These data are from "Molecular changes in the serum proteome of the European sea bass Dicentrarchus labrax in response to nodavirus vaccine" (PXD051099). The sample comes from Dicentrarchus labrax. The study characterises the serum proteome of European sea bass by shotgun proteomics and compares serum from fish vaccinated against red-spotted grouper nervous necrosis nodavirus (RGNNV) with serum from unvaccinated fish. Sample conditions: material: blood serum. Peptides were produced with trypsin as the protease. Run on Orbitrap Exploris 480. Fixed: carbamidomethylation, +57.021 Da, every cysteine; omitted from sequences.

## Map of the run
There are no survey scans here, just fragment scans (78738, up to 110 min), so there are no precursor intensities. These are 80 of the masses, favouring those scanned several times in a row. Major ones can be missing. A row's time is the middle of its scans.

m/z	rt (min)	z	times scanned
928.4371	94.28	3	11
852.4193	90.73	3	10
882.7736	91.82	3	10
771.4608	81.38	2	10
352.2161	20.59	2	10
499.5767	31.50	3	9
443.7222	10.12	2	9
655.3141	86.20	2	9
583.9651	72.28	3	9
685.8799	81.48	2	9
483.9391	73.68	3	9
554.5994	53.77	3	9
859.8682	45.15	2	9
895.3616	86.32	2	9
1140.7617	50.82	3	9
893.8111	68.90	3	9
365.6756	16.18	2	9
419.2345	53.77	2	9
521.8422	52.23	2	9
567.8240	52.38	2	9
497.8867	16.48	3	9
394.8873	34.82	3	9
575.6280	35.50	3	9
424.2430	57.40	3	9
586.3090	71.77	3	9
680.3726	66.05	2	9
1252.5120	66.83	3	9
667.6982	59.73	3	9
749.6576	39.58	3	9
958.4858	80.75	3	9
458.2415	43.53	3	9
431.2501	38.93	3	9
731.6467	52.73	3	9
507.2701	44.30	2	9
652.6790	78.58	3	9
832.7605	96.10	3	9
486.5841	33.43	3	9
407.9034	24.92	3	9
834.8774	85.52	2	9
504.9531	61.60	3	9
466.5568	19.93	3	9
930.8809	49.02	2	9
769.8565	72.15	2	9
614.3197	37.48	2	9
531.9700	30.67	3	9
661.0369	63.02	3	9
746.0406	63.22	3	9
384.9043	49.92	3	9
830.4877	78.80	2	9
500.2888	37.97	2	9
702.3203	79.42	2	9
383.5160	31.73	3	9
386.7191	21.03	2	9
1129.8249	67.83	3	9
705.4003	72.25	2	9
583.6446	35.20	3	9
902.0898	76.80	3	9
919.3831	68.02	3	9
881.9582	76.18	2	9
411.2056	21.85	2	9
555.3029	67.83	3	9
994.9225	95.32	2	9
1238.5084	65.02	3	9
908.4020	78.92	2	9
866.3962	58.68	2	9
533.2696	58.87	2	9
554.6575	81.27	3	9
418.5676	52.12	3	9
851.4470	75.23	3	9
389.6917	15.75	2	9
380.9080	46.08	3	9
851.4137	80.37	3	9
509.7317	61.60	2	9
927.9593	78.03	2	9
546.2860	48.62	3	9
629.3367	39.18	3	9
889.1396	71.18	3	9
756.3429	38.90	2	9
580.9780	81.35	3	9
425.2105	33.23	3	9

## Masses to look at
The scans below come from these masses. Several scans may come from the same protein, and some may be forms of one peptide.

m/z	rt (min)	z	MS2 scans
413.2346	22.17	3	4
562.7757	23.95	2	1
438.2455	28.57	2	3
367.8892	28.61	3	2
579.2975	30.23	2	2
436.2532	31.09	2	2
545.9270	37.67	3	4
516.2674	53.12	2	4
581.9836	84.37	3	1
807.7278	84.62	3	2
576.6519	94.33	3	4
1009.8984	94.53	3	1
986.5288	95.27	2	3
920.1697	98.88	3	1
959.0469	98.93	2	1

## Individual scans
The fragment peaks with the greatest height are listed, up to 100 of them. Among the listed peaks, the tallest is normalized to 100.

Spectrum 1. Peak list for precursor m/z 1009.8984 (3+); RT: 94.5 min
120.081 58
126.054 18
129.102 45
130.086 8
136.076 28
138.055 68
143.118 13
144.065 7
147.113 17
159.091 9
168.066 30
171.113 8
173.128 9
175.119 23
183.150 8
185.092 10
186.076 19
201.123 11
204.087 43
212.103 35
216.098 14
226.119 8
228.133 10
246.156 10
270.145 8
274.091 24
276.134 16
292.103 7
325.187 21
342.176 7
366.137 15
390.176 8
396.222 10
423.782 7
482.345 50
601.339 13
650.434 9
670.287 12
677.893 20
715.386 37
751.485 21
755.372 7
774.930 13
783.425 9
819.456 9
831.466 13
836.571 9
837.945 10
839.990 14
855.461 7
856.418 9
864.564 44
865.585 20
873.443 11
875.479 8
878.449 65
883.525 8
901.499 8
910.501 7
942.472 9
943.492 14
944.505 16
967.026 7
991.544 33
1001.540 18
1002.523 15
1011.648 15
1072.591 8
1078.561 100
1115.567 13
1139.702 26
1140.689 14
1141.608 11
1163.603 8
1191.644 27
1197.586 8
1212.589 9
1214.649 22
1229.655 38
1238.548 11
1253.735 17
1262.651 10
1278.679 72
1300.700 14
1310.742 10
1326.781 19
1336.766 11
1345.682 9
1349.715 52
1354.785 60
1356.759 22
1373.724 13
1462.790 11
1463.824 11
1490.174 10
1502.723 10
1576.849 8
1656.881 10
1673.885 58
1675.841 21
Peaks accounted for: y1 +R = 175.119, y2 +A = 246.156, y5 +NQL = 601.339, y6 +N = 715.386, y7 +Y = 878.449, y9 +SL = 1078.561, y10 +L = 1191.644, y11 +S = 1278.679, y12 +A = 1349.715, y13 +L = 1462.790, y14 +N = 1576.849, y15 +P = 1673.885, b4 = 482.345, b6 +PA = 650.434, b7 +T = 751.485, b8 +I = 864.564, b10 +FQ = 1139.702, b11 +N = 1253.735, b12 +T = 1354.785, b12²⁺ = 677.893, b15²⁺ +PNL = 839.990, y15-NH3 = 1656.881, b8-H2O²⁺ = 423.782, b12-H2O = 1336.766, b14-NH3²⁺ = 774.930, b15-NH3²⁺ = 831.466, b17-NH3²⁺ = 910.501, a8 = 836.571, a12 = 1326.781, int. SL-CO = 173.128, int. SL = 201.123, int. PN = 212.103, int. NT = 216.098, int. NL = 228.133, int. PAT = 270.145, int. FQ = 276.134, int. PNL = 325.187, int. FQN = 390.176, int. PNLA = 396.222, imm(F) = 120.081, imm(Y) = 136.076
Match: LRVIPATIFQNTPNLASLSLYNNQLAR
How sure: 99%
Protein: Insulin-like growth factor binding protein, acid labile subunit (A0A8C4ISS9)

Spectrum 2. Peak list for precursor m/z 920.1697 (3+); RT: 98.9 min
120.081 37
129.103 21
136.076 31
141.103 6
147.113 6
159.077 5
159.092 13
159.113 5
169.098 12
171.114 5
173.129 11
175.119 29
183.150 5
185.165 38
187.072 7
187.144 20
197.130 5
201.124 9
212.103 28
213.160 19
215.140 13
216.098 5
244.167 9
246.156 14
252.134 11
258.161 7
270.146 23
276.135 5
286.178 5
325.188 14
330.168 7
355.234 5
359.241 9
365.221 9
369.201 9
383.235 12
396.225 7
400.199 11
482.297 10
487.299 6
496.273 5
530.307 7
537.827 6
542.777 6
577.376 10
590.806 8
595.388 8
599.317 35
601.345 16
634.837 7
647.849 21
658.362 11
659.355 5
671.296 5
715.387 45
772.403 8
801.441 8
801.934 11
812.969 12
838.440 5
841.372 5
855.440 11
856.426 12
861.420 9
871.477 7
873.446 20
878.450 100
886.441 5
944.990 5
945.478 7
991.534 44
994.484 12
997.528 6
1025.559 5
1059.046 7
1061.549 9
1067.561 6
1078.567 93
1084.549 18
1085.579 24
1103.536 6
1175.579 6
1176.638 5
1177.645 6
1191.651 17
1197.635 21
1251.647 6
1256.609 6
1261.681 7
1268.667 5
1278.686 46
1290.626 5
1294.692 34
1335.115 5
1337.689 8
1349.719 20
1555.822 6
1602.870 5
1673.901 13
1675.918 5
Compared with scan 1, the neutral mass is about 269.19 Da lighter. Recurring here: that scan's y5, y6, y7, y9, y10, y11, y12 and y15. Shifted by that mass: that scan's b4 to 213.160 (b2 here), b7 to 482.297 (b5 here), b8 to 595.388 (b6 here).
Peaks accounted for: y1 +R = 175.119, y2 +A = 246.156, y3 +L = 359.241, y4 +Q = 487.299, y5 +N = 601.345, y6 +N = 715.387, y7 +Y = 878.450, y8 +L = 991.534, y8²⁺ = 496.273, y9 +S = 1078.567, y10 +L = 1191.651, y11 +S = 1278.686, y12 +A = 1349.719, y15 +PNL = 1673.901, b2 +VI = 213.160, b5 +PAT = 482.297, b6 +I = 595.388, y7-NH3 = 861.420, y9-NH3 = 1061.549, b6-H2O = 577.376, a2 = 185.165, int. PA-CO = 141.103, int. AS = 159.077, int. PA = 169.098, int. SL-CO = 173.129, int. TI-CO = 187.144, int. TI-H2O = 197.130, int. SL = 201.124, int. PN = 212.103, int. TI = 215.140, int. NT = 216.098, int. PAT-H2O = 252.134, int. PAT = 270.146, int. FQ = 276.135, int. ATI = 286.178, int. PNL = 325.188, int. PNLA = 396.225, int. PATIFQ = 658.362, imm(F) = 120.081, imm(Y) = 136.076
Match: VIPATIFQNTPNLASLSLYNNQLAR
How sure: 99%
Protein: Insulin-like growth factor binding protein, acid labile subunit (A0A8C4ISS9)

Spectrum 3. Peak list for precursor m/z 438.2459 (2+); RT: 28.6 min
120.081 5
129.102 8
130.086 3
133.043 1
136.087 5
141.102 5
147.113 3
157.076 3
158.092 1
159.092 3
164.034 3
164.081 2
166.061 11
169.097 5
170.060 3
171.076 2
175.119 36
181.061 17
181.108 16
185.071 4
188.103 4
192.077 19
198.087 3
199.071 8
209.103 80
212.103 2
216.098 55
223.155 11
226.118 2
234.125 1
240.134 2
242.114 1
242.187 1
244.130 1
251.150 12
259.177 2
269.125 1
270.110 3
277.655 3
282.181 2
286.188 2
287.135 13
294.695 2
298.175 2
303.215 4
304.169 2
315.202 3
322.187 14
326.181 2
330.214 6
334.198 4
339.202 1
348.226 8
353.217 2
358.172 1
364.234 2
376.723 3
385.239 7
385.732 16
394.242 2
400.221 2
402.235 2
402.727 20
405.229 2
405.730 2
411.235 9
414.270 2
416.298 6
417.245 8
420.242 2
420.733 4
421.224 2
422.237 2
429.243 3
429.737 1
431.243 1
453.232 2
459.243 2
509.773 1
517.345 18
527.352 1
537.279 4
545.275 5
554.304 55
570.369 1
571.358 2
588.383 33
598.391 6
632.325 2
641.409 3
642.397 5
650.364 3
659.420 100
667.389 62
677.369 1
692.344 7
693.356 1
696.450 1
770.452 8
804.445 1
Peaks accounted for: y1 +R = 175.119, y3 +LE = 417.245, y4 +H = 554.304, y4²⁺ = 277.655, y5 +I = 667.389, y5²⁺ = 334.198, y6 +H = 804.445, y6²⁺ = 402.727, b2 +AH = 209.103, b3 +I = 322.187, b4 +H = 459.243, y1-NH3 = 158.092, y2-NH3 = 287.135, y3-NH3 = 400.221, y4-NH3 = 537.279, y5-NH3 = 650.364, a2 = 181.108, precursor-H2O²⁺ = 429.243, int. IHL = 364.234
Match: AHIHLER
How sure: 95%
Protein: Insulin-like growth factor binding protein, acid labile subunit (A0A8C4ISS9)

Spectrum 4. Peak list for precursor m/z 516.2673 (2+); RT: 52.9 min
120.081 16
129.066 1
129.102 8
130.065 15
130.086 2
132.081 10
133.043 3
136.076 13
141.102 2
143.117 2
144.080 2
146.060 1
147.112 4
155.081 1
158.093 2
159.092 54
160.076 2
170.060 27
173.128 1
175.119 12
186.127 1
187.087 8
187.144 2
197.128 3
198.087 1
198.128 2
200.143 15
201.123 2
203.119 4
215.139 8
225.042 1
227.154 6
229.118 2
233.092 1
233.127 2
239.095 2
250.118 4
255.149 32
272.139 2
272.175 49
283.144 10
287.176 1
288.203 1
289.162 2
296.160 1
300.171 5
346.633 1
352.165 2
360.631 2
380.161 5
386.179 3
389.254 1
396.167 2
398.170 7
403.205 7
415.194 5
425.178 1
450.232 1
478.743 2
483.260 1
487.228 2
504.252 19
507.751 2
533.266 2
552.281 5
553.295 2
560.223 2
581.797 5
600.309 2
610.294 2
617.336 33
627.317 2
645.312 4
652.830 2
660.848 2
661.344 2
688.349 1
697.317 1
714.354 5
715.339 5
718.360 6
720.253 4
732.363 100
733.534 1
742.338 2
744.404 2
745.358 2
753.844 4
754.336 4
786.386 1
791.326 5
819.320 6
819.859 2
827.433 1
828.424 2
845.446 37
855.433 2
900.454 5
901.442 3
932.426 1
Peaks accounted for: y1 +R = 175.119, y2 +N = 289.162, y3 +N = 403.205, y4 +T = 504.252, y5 +L = 617.336, y6 +D = 732.363, y7 +L = 845.446, b2 +WL = 300.171, b3 +D = 415.194, y1-NH3 = 158.093, y2-NH3 = 272.139, y3-NH3 = 386.179, y4-NH3 = 487.228, y5-NH3 = 600.309, y6-H2O = 714.354, y6-NH3 = 715.339, y7-H2O = 827.433, y7-NH3 = 828.424, a2 = 272.175, precursor-NH3²⁺ = 507.751, int. LT-CO = 187.144, int. LT-H2O = 197.128, int. LD-CO = 201.123, int. LT = 215.139, int. LD = 229.118, imm(W) = 159.092
Match: WLDLTNNR
How sure: 99%
Protein: Insulin-like growth factor binding protein, acid labile subunit (A0A8C4ISS9)

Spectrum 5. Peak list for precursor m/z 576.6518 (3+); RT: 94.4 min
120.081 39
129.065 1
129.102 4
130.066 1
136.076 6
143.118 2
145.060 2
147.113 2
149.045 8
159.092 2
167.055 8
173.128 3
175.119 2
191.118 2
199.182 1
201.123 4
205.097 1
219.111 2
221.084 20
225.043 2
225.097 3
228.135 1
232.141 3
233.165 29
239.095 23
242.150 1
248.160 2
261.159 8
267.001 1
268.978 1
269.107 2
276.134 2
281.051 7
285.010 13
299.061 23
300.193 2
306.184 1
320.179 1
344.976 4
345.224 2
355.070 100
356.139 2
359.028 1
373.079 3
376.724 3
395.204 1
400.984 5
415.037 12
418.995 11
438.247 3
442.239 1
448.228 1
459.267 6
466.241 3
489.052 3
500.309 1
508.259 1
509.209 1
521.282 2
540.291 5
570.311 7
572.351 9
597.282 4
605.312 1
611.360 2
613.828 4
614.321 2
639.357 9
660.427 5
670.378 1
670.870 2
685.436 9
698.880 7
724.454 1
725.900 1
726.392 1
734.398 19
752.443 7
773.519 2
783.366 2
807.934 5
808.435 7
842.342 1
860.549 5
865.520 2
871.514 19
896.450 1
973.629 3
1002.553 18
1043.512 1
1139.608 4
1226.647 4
Peaks accounted for: y1 +R = 175.119, y2 +G = 232.141, y3 +L = 345.224, y4 +N = 459.267, y5 +L = 572.351, y6 +L = 685.436, y7 +W = 871.514, y8 +M = 1002.553, y9 +H = 1139.608, y9²⁺ = 570.311, y10 +S = 1226.647, y10²⁺ = 613.828, y12²⁺ +GL = 698.880, y13²⁺ +A = 734.398, y14²⁺ +F = 807.934, b2 +LF = 261.159, b7 = 726.392, b9 +MW = 1043.512, y4-NH3 = 442.239, y10-NH3²⁺ = 605.312, a2 = 233.165, int. AGL = 242.150, int. FAG = 276.134, int. SHM = 356.139, int. GLSH = 395.204, imm(F) = 120.081, imm(W) = 159.092, y14²⁺ iso1 = 808.435
Match: LFAGLSHMWLLNLGR
How sure: 99%
Protein: Insulin-like growth factor binding protein, acid labile subunit (A0A8C4ISS9)

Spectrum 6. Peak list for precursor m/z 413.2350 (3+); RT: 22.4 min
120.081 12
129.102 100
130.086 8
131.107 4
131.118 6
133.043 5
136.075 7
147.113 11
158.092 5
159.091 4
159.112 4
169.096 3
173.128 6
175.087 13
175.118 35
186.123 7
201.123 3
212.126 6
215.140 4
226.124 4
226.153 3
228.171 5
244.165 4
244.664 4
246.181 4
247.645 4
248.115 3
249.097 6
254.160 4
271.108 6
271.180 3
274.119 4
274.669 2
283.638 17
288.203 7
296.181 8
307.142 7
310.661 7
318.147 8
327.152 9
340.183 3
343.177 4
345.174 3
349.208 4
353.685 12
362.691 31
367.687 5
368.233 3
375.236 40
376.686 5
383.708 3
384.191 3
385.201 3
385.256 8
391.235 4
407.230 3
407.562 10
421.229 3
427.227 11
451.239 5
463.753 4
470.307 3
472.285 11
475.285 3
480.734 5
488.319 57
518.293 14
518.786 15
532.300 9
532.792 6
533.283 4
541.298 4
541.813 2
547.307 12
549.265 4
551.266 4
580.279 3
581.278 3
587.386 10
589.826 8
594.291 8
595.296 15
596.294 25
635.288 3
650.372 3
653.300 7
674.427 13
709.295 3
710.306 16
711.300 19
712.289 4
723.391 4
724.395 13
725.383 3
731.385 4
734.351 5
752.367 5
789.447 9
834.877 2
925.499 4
Peaks accounted for: no ion series assigned
Match: no peptide assigned
Some peaks fit a peptide that may have been co-isolated: GKQHDSVLSLR [z=3] - y1 = 175.118, b2 = 186.123, y2 = 288.203, y3 = 375.236, b4 = 451.239, y4 = 488.319, y5 = 587.386, b6 = 653.300, b7 = 752.367, y7 = 789.447

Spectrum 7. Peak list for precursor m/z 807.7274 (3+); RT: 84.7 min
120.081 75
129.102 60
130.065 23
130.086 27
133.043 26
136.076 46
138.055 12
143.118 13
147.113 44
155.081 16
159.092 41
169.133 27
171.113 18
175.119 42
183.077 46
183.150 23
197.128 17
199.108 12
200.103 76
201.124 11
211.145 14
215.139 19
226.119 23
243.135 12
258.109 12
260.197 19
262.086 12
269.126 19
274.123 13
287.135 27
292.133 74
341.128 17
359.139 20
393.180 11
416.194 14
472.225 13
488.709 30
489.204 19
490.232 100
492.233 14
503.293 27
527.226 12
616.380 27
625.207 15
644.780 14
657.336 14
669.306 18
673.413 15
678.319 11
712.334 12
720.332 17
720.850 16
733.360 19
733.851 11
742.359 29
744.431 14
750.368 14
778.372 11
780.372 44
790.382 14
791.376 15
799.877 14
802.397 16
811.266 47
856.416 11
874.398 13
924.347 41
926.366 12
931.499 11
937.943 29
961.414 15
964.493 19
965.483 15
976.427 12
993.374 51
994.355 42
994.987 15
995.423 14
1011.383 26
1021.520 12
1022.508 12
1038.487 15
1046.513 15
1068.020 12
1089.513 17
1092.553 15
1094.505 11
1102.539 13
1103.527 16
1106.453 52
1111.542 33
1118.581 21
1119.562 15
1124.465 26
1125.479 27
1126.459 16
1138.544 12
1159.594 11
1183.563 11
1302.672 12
Peaks accounted for: no ion series assigned
Match: unidentified

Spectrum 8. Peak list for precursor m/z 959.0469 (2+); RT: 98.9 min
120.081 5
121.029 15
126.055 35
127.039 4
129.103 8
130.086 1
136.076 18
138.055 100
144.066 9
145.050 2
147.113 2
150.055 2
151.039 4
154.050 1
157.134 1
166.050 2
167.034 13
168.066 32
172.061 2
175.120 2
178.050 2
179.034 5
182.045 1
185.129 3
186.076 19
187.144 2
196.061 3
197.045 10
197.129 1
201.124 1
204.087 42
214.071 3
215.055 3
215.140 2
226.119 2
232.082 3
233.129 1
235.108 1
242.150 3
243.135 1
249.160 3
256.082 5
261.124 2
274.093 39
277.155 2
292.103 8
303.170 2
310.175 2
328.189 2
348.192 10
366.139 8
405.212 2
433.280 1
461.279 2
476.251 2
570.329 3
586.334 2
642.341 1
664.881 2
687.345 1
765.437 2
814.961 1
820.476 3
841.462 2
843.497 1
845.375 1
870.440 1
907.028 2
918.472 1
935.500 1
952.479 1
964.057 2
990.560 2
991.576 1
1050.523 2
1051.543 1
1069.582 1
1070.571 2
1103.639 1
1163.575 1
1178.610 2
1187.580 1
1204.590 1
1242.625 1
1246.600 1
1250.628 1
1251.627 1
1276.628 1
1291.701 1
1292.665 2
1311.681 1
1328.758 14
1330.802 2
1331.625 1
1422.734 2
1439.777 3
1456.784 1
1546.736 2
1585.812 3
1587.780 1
Peaks accounted for: y1 +K = 147.113, y7 = 843.497, y8 +F = 990.560, y9 +L = 1103.639, y11 +PQ = 1328.758, y11²⁺ = 664.881, b2 +LA = 185.129, b3 +Y = 348.192, b4 +L = 461.279, y1-H2O = 129.103, y1-NH3 = 130.086, y12-NH3 = 1439.777, a2 = 157.134, a4 = 433.280, imm(F) = 120.081, imm(Y) = 136.076
Match: LAYLQPQLFQNLVELK
How sure: 90%
Protein: Insulin-like growth factor binding protein, acid labile subunit (A0A8C4ISS9)

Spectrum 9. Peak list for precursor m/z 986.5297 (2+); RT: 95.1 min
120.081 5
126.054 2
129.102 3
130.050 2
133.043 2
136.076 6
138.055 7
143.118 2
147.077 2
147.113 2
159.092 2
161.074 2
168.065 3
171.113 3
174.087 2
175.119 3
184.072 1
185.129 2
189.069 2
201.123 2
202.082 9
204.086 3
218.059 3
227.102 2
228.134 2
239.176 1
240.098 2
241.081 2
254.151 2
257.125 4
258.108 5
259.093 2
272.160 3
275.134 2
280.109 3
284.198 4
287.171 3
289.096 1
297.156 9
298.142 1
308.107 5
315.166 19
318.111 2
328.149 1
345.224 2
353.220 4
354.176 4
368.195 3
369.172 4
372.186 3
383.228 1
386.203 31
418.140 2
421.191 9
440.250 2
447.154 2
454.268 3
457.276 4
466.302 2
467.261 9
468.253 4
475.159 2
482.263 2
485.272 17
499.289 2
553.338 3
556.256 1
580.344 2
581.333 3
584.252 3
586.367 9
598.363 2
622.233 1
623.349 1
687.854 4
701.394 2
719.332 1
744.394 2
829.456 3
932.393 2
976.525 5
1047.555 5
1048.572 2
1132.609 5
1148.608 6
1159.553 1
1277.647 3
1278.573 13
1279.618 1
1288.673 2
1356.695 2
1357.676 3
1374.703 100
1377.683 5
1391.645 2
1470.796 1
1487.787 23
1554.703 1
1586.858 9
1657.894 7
Peaks accounted for: y1 +R = 175.119, y3 +GL = 345.224, y5 +LQ = 586.367, y6 +D = 701.394, y7 +Q = 829.456, y8 +F = 976.525, y9 +A = 1047.555, y10 +T = 1148.608, y11 +E = 1277.647, y12 +P = 1374.703, y12²⁺ = 687.854, y13 +L = 1487.787, y13²⁺ = 744.394, y14 +V = 1586.858, y15 +A = 1657.894, b2 +NS = 202.082, b3 +I = 315.166, b4 +A = 386.203, b5 +V = 485.272, b6 +L = 598.363, y12-H2O = 1356.695, y12-NH3 = 1357.676, b2-H2O = 184.072, b3-H2O = 297.156, b3-NH3 = 298.142, b4-H2O = 368.195, b5-H2O = 467.261, b6-H2O = 580.344, b6-NH3 = 581.333, a2 = 174.087, a3 = 287.171, a5 = 457.276, int. AV-CO = 143.118, int. AV = 171.113, int. IA = 185.129, int. SI = 201.123, int. PE = 227.102, int. SIA-H2O = 254.151, int. SIA = 272.160, int. IAV = 284.198, int. PET = 328.149, imm(F) = 120.081
Match: NSIAVLPETAFQDLQGLR
How sure: 99%
Protein: Insulin-like growth factor binding protein, acid labile subunit (A0A8C4ISS9)

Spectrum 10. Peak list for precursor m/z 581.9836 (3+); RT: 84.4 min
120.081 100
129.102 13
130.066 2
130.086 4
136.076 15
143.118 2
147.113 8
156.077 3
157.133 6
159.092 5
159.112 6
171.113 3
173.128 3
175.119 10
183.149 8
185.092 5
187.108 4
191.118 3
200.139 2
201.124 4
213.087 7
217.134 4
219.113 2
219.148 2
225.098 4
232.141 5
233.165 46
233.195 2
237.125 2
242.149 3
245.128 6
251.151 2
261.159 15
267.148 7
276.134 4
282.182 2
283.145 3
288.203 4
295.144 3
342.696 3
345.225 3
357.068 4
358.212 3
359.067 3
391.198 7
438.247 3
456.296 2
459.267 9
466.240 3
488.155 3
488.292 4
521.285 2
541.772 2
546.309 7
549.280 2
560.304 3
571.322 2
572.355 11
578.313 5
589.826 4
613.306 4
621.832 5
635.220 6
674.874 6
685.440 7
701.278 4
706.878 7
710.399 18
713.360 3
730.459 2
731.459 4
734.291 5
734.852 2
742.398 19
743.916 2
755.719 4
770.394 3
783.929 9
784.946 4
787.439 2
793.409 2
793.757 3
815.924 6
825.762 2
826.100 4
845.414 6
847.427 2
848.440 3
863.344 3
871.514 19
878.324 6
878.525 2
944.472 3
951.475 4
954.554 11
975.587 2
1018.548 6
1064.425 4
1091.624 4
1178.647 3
Against scan 5, the neutral mass is about 16.00 Da heavier. Shared peaks include that scan's b2, y1, y2, y3, y4, y5, y6 and y7. Moved by the same mass, divided by the ion's charge: scan 5's y8 to 1018.548, y9²⁺ to 578.313, y10²⁺ to 621.832, y12²⁺ to 706.878, y13²⁺ to 742.398.
Peaks accounted for: y1 +R = 175.119, y2 +G = 232.141, y3 +L = 345.225, y4 +N = 459.267, y5 +L = 572.355, y6 +L = 685.440, y7 +W = 871.514, y8 +M(ox) = 1018.548, y9²⁺ +H = 578.313, y10²⁺ +S = 621.832, y12²⁺ +GL = 706.878, y13²⁺ +A = 742.398, y14²⁺ +F = 815.924, b2 +LF = 261.159, y8-CH4SO = 954.554, y9-CH4SO²⁺ = 546.309, y10-CH4SO = 1178.647, y10-CH4SO²⁺ = 589.826, y10-NH3²⁺ = 613.306, y12-CH4SO²⁺ = 674.874, y13-CH4SO²⁺ = 710.399, y14-CH4SO²⁺ = 783.929, b6-H2O = 571.322, a2 = 233.165, int. GL-CO = 143.118, int. GL = 171.113, int. LS-CO = 173.128, int. FA-CO = 191.118, int. LS = 201.124, int. FA = 219.113, int. SH = 225.098, int. AGL = 242.149, int. FAG = 276.134, imm(F) = 120.081, imm(W) = 159.092
Match: LFAGLSHM(ox)WLLNLGR
How sure: 99%
Protein: Insulin-like growth factor binding protein, acid labile subunit (A0A8C4ISS9)

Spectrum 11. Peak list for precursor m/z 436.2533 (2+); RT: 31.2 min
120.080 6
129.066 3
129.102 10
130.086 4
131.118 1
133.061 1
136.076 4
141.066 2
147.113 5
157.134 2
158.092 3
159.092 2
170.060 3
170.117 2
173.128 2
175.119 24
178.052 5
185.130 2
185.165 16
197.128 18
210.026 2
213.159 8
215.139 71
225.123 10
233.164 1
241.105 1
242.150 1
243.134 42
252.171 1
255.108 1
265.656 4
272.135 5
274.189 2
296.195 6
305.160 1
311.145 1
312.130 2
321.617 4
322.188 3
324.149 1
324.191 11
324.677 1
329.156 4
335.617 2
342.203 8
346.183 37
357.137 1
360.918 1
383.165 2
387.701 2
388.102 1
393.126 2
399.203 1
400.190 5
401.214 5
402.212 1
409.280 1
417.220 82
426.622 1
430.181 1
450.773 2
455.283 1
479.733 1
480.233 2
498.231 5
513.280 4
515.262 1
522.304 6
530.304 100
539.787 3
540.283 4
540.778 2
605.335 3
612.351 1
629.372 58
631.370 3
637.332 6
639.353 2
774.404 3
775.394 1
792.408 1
Peaks accounted for: y1 +R = 175.119, y3 +GN = 346.183, y4 +A = 417.220, y5 +L = 530.304, y5²⁺ = 265.656, y6 +V = 629.372, b2 +EL = 243.134, b3 +V = 342.203, b4 +L = 455.283, y1-NH3 = 158.092, y2-NH3 = 272.135, y3-NH3 = 329.156, y4-NH3 = 400.190, y5-NH3 = 513.280, y6-NH3 = 612.351, b2-H2O = 225.123, b3-H2O = 324.191, a2 = 215.139, int. AG = 129.066, int. LA-CO = 157.134, int. LA = 185.130, int. LV-CO = 185.165, int. LV = 213.159, int. LAG = 242.150
Match: ELVLAGNR
How sure: 85%
Protein: Insulin-like growth factor binding protein, acid labile subunit (A0A8C4ISS9)

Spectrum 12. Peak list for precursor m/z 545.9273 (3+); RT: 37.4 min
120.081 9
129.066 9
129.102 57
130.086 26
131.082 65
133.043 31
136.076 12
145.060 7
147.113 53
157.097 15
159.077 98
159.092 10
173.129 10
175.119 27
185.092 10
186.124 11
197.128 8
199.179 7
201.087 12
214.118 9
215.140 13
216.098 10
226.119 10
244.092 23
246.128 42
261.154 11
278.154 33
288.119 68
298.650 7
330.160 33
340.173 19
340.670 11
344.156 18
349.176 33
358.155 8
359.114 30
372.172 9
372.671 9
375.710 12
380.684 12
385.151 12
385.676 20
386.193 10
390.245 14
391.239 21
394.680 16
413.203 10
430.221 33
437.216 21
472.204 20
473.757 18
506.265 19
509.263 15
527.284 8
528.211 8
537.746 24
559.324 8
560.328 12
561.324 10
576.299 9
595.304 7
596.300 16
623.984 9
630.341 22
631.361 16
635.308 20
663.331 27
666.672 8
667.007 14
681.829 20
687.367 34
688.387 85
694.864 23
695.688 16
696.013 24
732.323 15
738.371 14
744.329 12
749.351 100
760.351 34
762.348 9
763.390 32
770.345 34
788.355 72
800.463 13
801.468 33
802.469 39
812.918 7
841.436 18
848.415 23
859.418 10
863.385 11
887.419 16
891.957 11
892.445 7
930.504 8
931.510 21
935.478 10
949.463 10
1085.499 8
Peaks accounted for: y1 +K = 147.113, y2 +M = 278.154, y3 +L = 391.239, y4 +D = 506.265, y5 +E = 635.308, y6 +N = 749.351, y7 +V = 848.415, y8 +T = 949.463, y11²⁺ +RPC = 681.829, y12²⁺ +L = 738.371, b3 +CLR = 430.221, b4 +P = 527.284, b5²⁺ +C = 344.156, b6 +T = 788.355, b6²⁺ = 394.680, b7 +V = 887.419, y1-H2O = 129.102, y1-NH3 = 130.086, y6-NH3 = 732.323, b3-NH3 = 413.203, b4-H2O = 509.263, b6-H2O = 770.345, b6-H2O²⁺ = 385.676, a1 = 133.043, a2 = 246.128, int. NEDL = 472.204
Match: CLRPCTVNEDLMK
How sure: 75%

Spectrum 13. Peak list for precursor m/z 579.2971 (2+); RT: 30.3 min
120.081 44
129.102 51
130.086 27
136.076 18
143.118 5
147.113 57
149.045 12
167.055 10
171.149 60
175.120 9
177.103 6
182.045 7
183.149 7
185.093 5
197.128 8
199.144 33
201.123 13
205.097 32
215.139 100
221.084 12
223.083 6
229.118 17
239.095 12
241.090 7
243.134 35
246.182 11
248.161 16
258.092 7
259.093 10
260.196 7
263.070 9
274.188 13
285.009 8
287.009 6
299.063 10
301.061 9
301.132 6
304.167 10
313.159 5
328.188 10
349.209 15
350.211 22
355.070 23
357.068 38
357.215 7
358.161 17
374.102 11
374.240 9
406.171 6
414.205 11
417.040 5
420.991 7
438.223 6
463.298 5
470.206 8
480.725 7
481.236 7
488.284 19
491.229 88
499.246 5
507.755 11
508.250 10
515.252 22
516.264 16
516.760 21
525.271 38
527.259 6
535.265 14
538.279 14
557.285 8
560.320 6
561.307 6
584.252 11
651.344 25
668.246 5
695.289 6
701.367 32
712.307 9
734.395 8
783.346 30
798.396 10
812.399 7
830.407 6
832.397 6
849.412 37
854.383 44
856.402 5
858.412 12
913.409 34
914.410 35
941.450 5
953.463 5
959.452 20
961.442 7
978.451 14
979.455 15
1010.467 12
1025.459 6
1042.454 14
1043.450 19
Peaks accounted for: y1 +K = 147.113, y4 +PCS = 491.229, y6 +PI = 701.367, y7 +E = 830.407, y8 +E = 959.452, b2 +VV = 199.144, b3 +E = 328.188, y1-H2O = 129.102, y1-NH3 = 130.086, y7-H2O = 812.399, y8-H2O = 941.450, a2 = 171.149
Match: VVEEPIPCSK
How sure: 99%
Protein: Insulin-like growth factor binding protein, acid labile subunit (A0A8C4ISS9)
Apparently also in the isolation window: LEDM(ox)YNQVK [z=2] - b2 = 243.134, y2 = 246.182, b3 = 358.161, y3 = 374.240, y4 = 488.284, y5 = 651.344, y7 = 913.409, y8 = 1042.454

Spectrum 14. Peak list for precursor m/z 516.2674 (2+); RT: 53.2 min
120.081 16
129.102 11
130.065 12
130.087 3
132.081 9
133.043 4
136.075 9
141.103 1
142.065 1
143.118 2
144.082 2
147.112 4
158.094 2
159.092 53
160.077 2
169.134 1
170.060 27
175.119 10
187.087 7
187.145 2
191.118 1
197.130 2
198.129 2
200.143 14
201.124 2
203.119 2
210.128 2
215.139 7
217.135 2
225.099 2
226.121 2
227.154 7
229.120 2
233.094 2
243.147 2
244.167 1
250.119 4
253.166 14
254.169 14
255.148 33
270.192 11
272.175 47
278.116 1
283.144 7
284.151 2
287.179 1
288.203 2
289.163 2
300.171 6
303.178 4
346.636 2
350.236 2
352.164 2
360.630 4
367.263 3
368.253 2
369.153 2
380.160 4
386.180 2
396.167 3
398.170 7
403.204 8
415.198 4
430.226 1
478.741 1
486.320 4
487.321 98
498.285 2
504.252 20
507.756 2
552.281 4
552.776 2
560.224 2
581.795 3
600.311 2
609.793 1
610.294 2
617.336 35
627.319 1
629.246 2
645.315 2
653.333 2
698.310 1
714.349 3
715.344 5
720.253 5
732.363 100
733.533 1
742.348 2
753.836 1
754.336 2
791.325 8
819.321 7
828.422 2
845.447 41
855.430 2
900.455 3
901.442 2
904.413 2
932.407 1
Same precursor as scan 4 and at about the same time. The peaks in common include scan 4's b3, y1, y2, y3, y4, y5, y6 and y7.
Peaks accounted for: y1 +R = 175.119, y2 +N = 289.163, y3 +N = 403.204, y4 +T = 504.252, y5 +L = 617.336, y6 +D = 732.363, y7 +L = 845.447, b2 +WL = 300.171, b3 +D = 415.198, y1-NH3 = 158.094, y3-NH3 = 386.180, y5-NH3 = 600.311, y6-H2O = 714.349, y7-NH3 = 828.422, a2 = 272.175, precursor-NH3²⁺ = 507.756, int. LT-CO = 187.145, int. LT-H2O = 197.130, int. LD-CO = 201.124, int. LT = 215.139, int. LD = 229.120, imm(W) = 159.092
Match: WLDLTNNR
How sure: 99%
Protein: Insulin-like growth factor binding protein, acid labile subunit (A0A8C4ISS9)

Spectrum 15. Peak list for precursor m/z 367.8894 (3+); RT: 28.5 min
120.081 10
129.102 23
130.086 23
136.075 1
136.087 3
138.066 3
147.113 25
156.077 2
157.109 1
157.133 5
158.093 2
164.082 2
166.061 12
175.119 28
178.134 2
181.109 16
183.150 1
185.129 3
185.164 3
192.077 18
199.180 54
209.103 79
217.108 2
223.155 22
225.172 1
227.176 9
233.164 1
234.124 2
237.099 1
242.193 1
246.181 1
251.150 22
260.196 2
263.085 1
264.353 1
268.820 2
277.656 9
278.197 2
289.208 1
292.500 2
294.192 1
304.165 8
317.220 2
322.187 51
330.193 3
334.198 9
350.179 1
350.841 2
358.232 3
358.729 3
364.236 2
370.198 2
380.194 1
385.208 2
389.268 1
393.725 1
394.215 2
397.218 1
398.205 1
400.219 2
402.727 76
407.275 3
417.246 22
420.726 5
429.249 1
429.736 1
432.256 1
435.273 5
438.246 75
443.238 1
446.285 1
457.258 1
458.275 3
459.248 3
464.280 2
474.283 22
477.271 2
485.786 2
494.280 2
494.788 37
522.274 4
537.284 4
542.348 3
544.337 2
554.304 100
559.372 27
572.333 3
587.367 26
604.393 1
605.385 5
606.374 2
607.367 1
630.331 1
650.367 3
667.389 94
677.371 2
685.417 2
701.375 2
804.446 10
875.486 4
Compared with scan 3, this peptide measures about 226.17 Da heavier. Shared peaks include that scan's y1, y3, y4, y4²⁺, y5, y5²⁺, y6 and y6²⁺. Moved by the same mass: scan 3's b2 to 435.273 (b4 here), b4 to 685.417 (b6 here).
Peaks accounted for: y1 +R = 175.119, y2 +E = 304.165, y3 +L = 417.246, y4 +H = 554.304, y4²⁺ = 277.656, y5 +I = 667.389, y5²⁺ = 334.198, y6 +H = 804.446, y6²⁺ = 402.727, y6³⁺ = 268.820, y7 +A = 875.486, y7²⁺ = 438.246, y7³⁺ = 292.500, y8²⁺ +L = 494.788, y8³⁺ = 330.193, b2 +LL = 227.176, b4 +AH = 435.273, b6 +IH = 685.417, b8²⁺ +LE = 464.280, y1-H2O = 157.109, y1-NH3 = 158.093, y3-NH3 = 400.219, y5-NH3 = 650.367, y6-H2O²⁺ = 393.725, y6-NH3²⁺ = 394.215, y7-NH3²⁺ = 429.736, y8-H2O²⁺ = 485.786, a2 = 199.180, a4 = 407.275, int. LA-CO = 157.133, int. AH-CO = 181.109, int. LA = 185.129, int. AH = 209.103, int. HI-CO = 223.155, int. HI = 251.150, int. LAH = 322.187, int. IHL = 364.236, int. HLE = 380.194, int. AHIH = 459.248
Match: LLAHIHLER
How sure: 99%
Protein: Insulin-like growth factor binding protein, acid labile subunit (A0A8C4ISS9)

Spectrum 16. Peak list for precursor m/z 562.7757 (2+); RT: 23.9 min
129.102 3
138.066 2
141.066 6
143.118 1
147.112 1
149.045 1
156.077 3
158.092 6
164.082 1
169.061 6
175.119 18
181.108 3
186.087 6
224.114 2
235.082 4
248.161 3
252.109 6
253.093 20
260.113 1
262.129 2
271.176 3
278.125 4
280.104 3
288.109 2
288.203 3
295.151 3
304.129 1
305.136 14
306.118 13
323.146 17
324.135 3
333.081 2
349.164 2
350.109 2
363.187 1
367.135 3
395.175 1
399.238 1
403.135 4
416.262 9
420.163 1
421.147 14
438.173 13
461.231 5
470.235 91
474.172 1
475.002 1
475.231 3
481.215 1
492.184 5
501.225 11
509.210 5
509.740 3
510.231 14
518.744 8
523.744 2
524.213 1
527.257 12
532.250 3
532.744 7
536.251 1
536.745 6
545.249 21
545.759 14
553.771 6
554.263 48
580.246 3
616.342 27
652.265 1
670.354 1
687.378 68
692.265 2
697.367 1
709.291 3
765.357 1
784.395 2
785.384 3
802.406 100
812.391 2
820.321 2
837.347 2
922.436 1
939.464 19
Peaks accounted for: y1 +R = 175.119, y2 +I = 288.203, y6 = 802.406, y7 +H = 939.464, y7²⁺ = 470.235, b2 +GQ = 186.087, b3 +H = 323.146, b7 = 837.347, y2-NH3 = 271.176, y3-H2O = 399.238, y6-H2O = 784.395, y6-NH3 = 785.384, y7-NH3 = 922.436, y7-H2O²⁺ = 461.231, b2-NH3 = 169.061, b3-H2O = 305.136, b3-NH3 = 306.118, b7-NH3 = 820.321, a2 = 158.092, a3 = 295.151, precursor-H2O²⁺ = 553.771, precursor-NH3²⁺ = 554.263
Match: GQHQQEEIR
How sure: 90%
Protein: TNFAIP3-interacting protein 3 (DLA_XVIII03890, E6ZJ97)

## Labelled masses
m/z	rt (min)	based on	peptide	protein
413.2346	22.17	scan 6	not assigned	-
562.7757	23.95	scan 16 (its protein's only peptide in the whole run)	GQHQQEEIR	TNFAIP3-interacting protein 3 (E6ZJ97) (rests on one peptide)
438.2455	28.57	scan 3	AHIHLER	Insulin-like growth factor binding protein, acid labile subunit (A0A8C4ISS9)
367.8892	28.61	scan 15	LLAHIHLER	Insulin-like growth factor binding protein, acid labile subunit (A0A8C4ISS9)
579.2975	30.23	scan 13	VVEEPIPCSK	Insulin-like growth factor binding protein, acid labile subunit (A0A8C4ISS9)
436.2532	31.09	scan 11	ELVLAGNR	Insulin-like growth factor binding protein, acid labile subunit (A0A8C4ISS9)
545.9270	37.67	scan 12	CLRPCTVNEDLMK (uncertain)	-
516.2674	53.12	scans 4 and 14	WLDLTNNR	Insulin-like growth factor binding protein, acid labile subunit (A0A8C4ISS9)
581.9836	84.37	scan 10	LFAGLSHM(ox)WLLNLGR	Insulin-like growth factor binding protein, acid labile subunit (A0A8C4ISS9)
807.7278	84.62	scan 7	not assigned	-
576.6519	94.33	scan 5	LFAGLSHMWLLNLGR	Insulin-like growth factor binding protein, acid labile subunit (A0A8C4ISS9)
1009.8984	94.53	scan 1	LRVIPATIFQNTPNLASLSLYNNQLAR	Insulin-like growth factor binding protein, acid labile subunit (A0A8C4ISS9)
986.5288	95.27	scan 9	NSIAVLPETAFQDLQGLR	Insulin-like growth factor binding protein, acid labile subunit (A0A8C4ISS9)
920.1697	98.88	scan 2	VIPATIFQNTPNLASLSLYNNQLAR	Insulin-like growth factor binding protein, acid labile subunit (A0A8C4ISS9)
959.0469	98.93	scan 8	LAYLQPQLFQNLVELK	Insulin-like growth factor binding protein, acid labile subunit (A0A8C4ISS9)

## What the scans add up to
- Scans 1, 2, 3, 4, 5, 8, 9, 10, 11, 13, 14 and 15: 10 peptides of Insulin-like growth factor binding protein, acid labile subunit (A0A8C4ISS9). These scans cover residues 60-69, 149-157, 160-186, 191-247 and 296-303 of its 609 residues.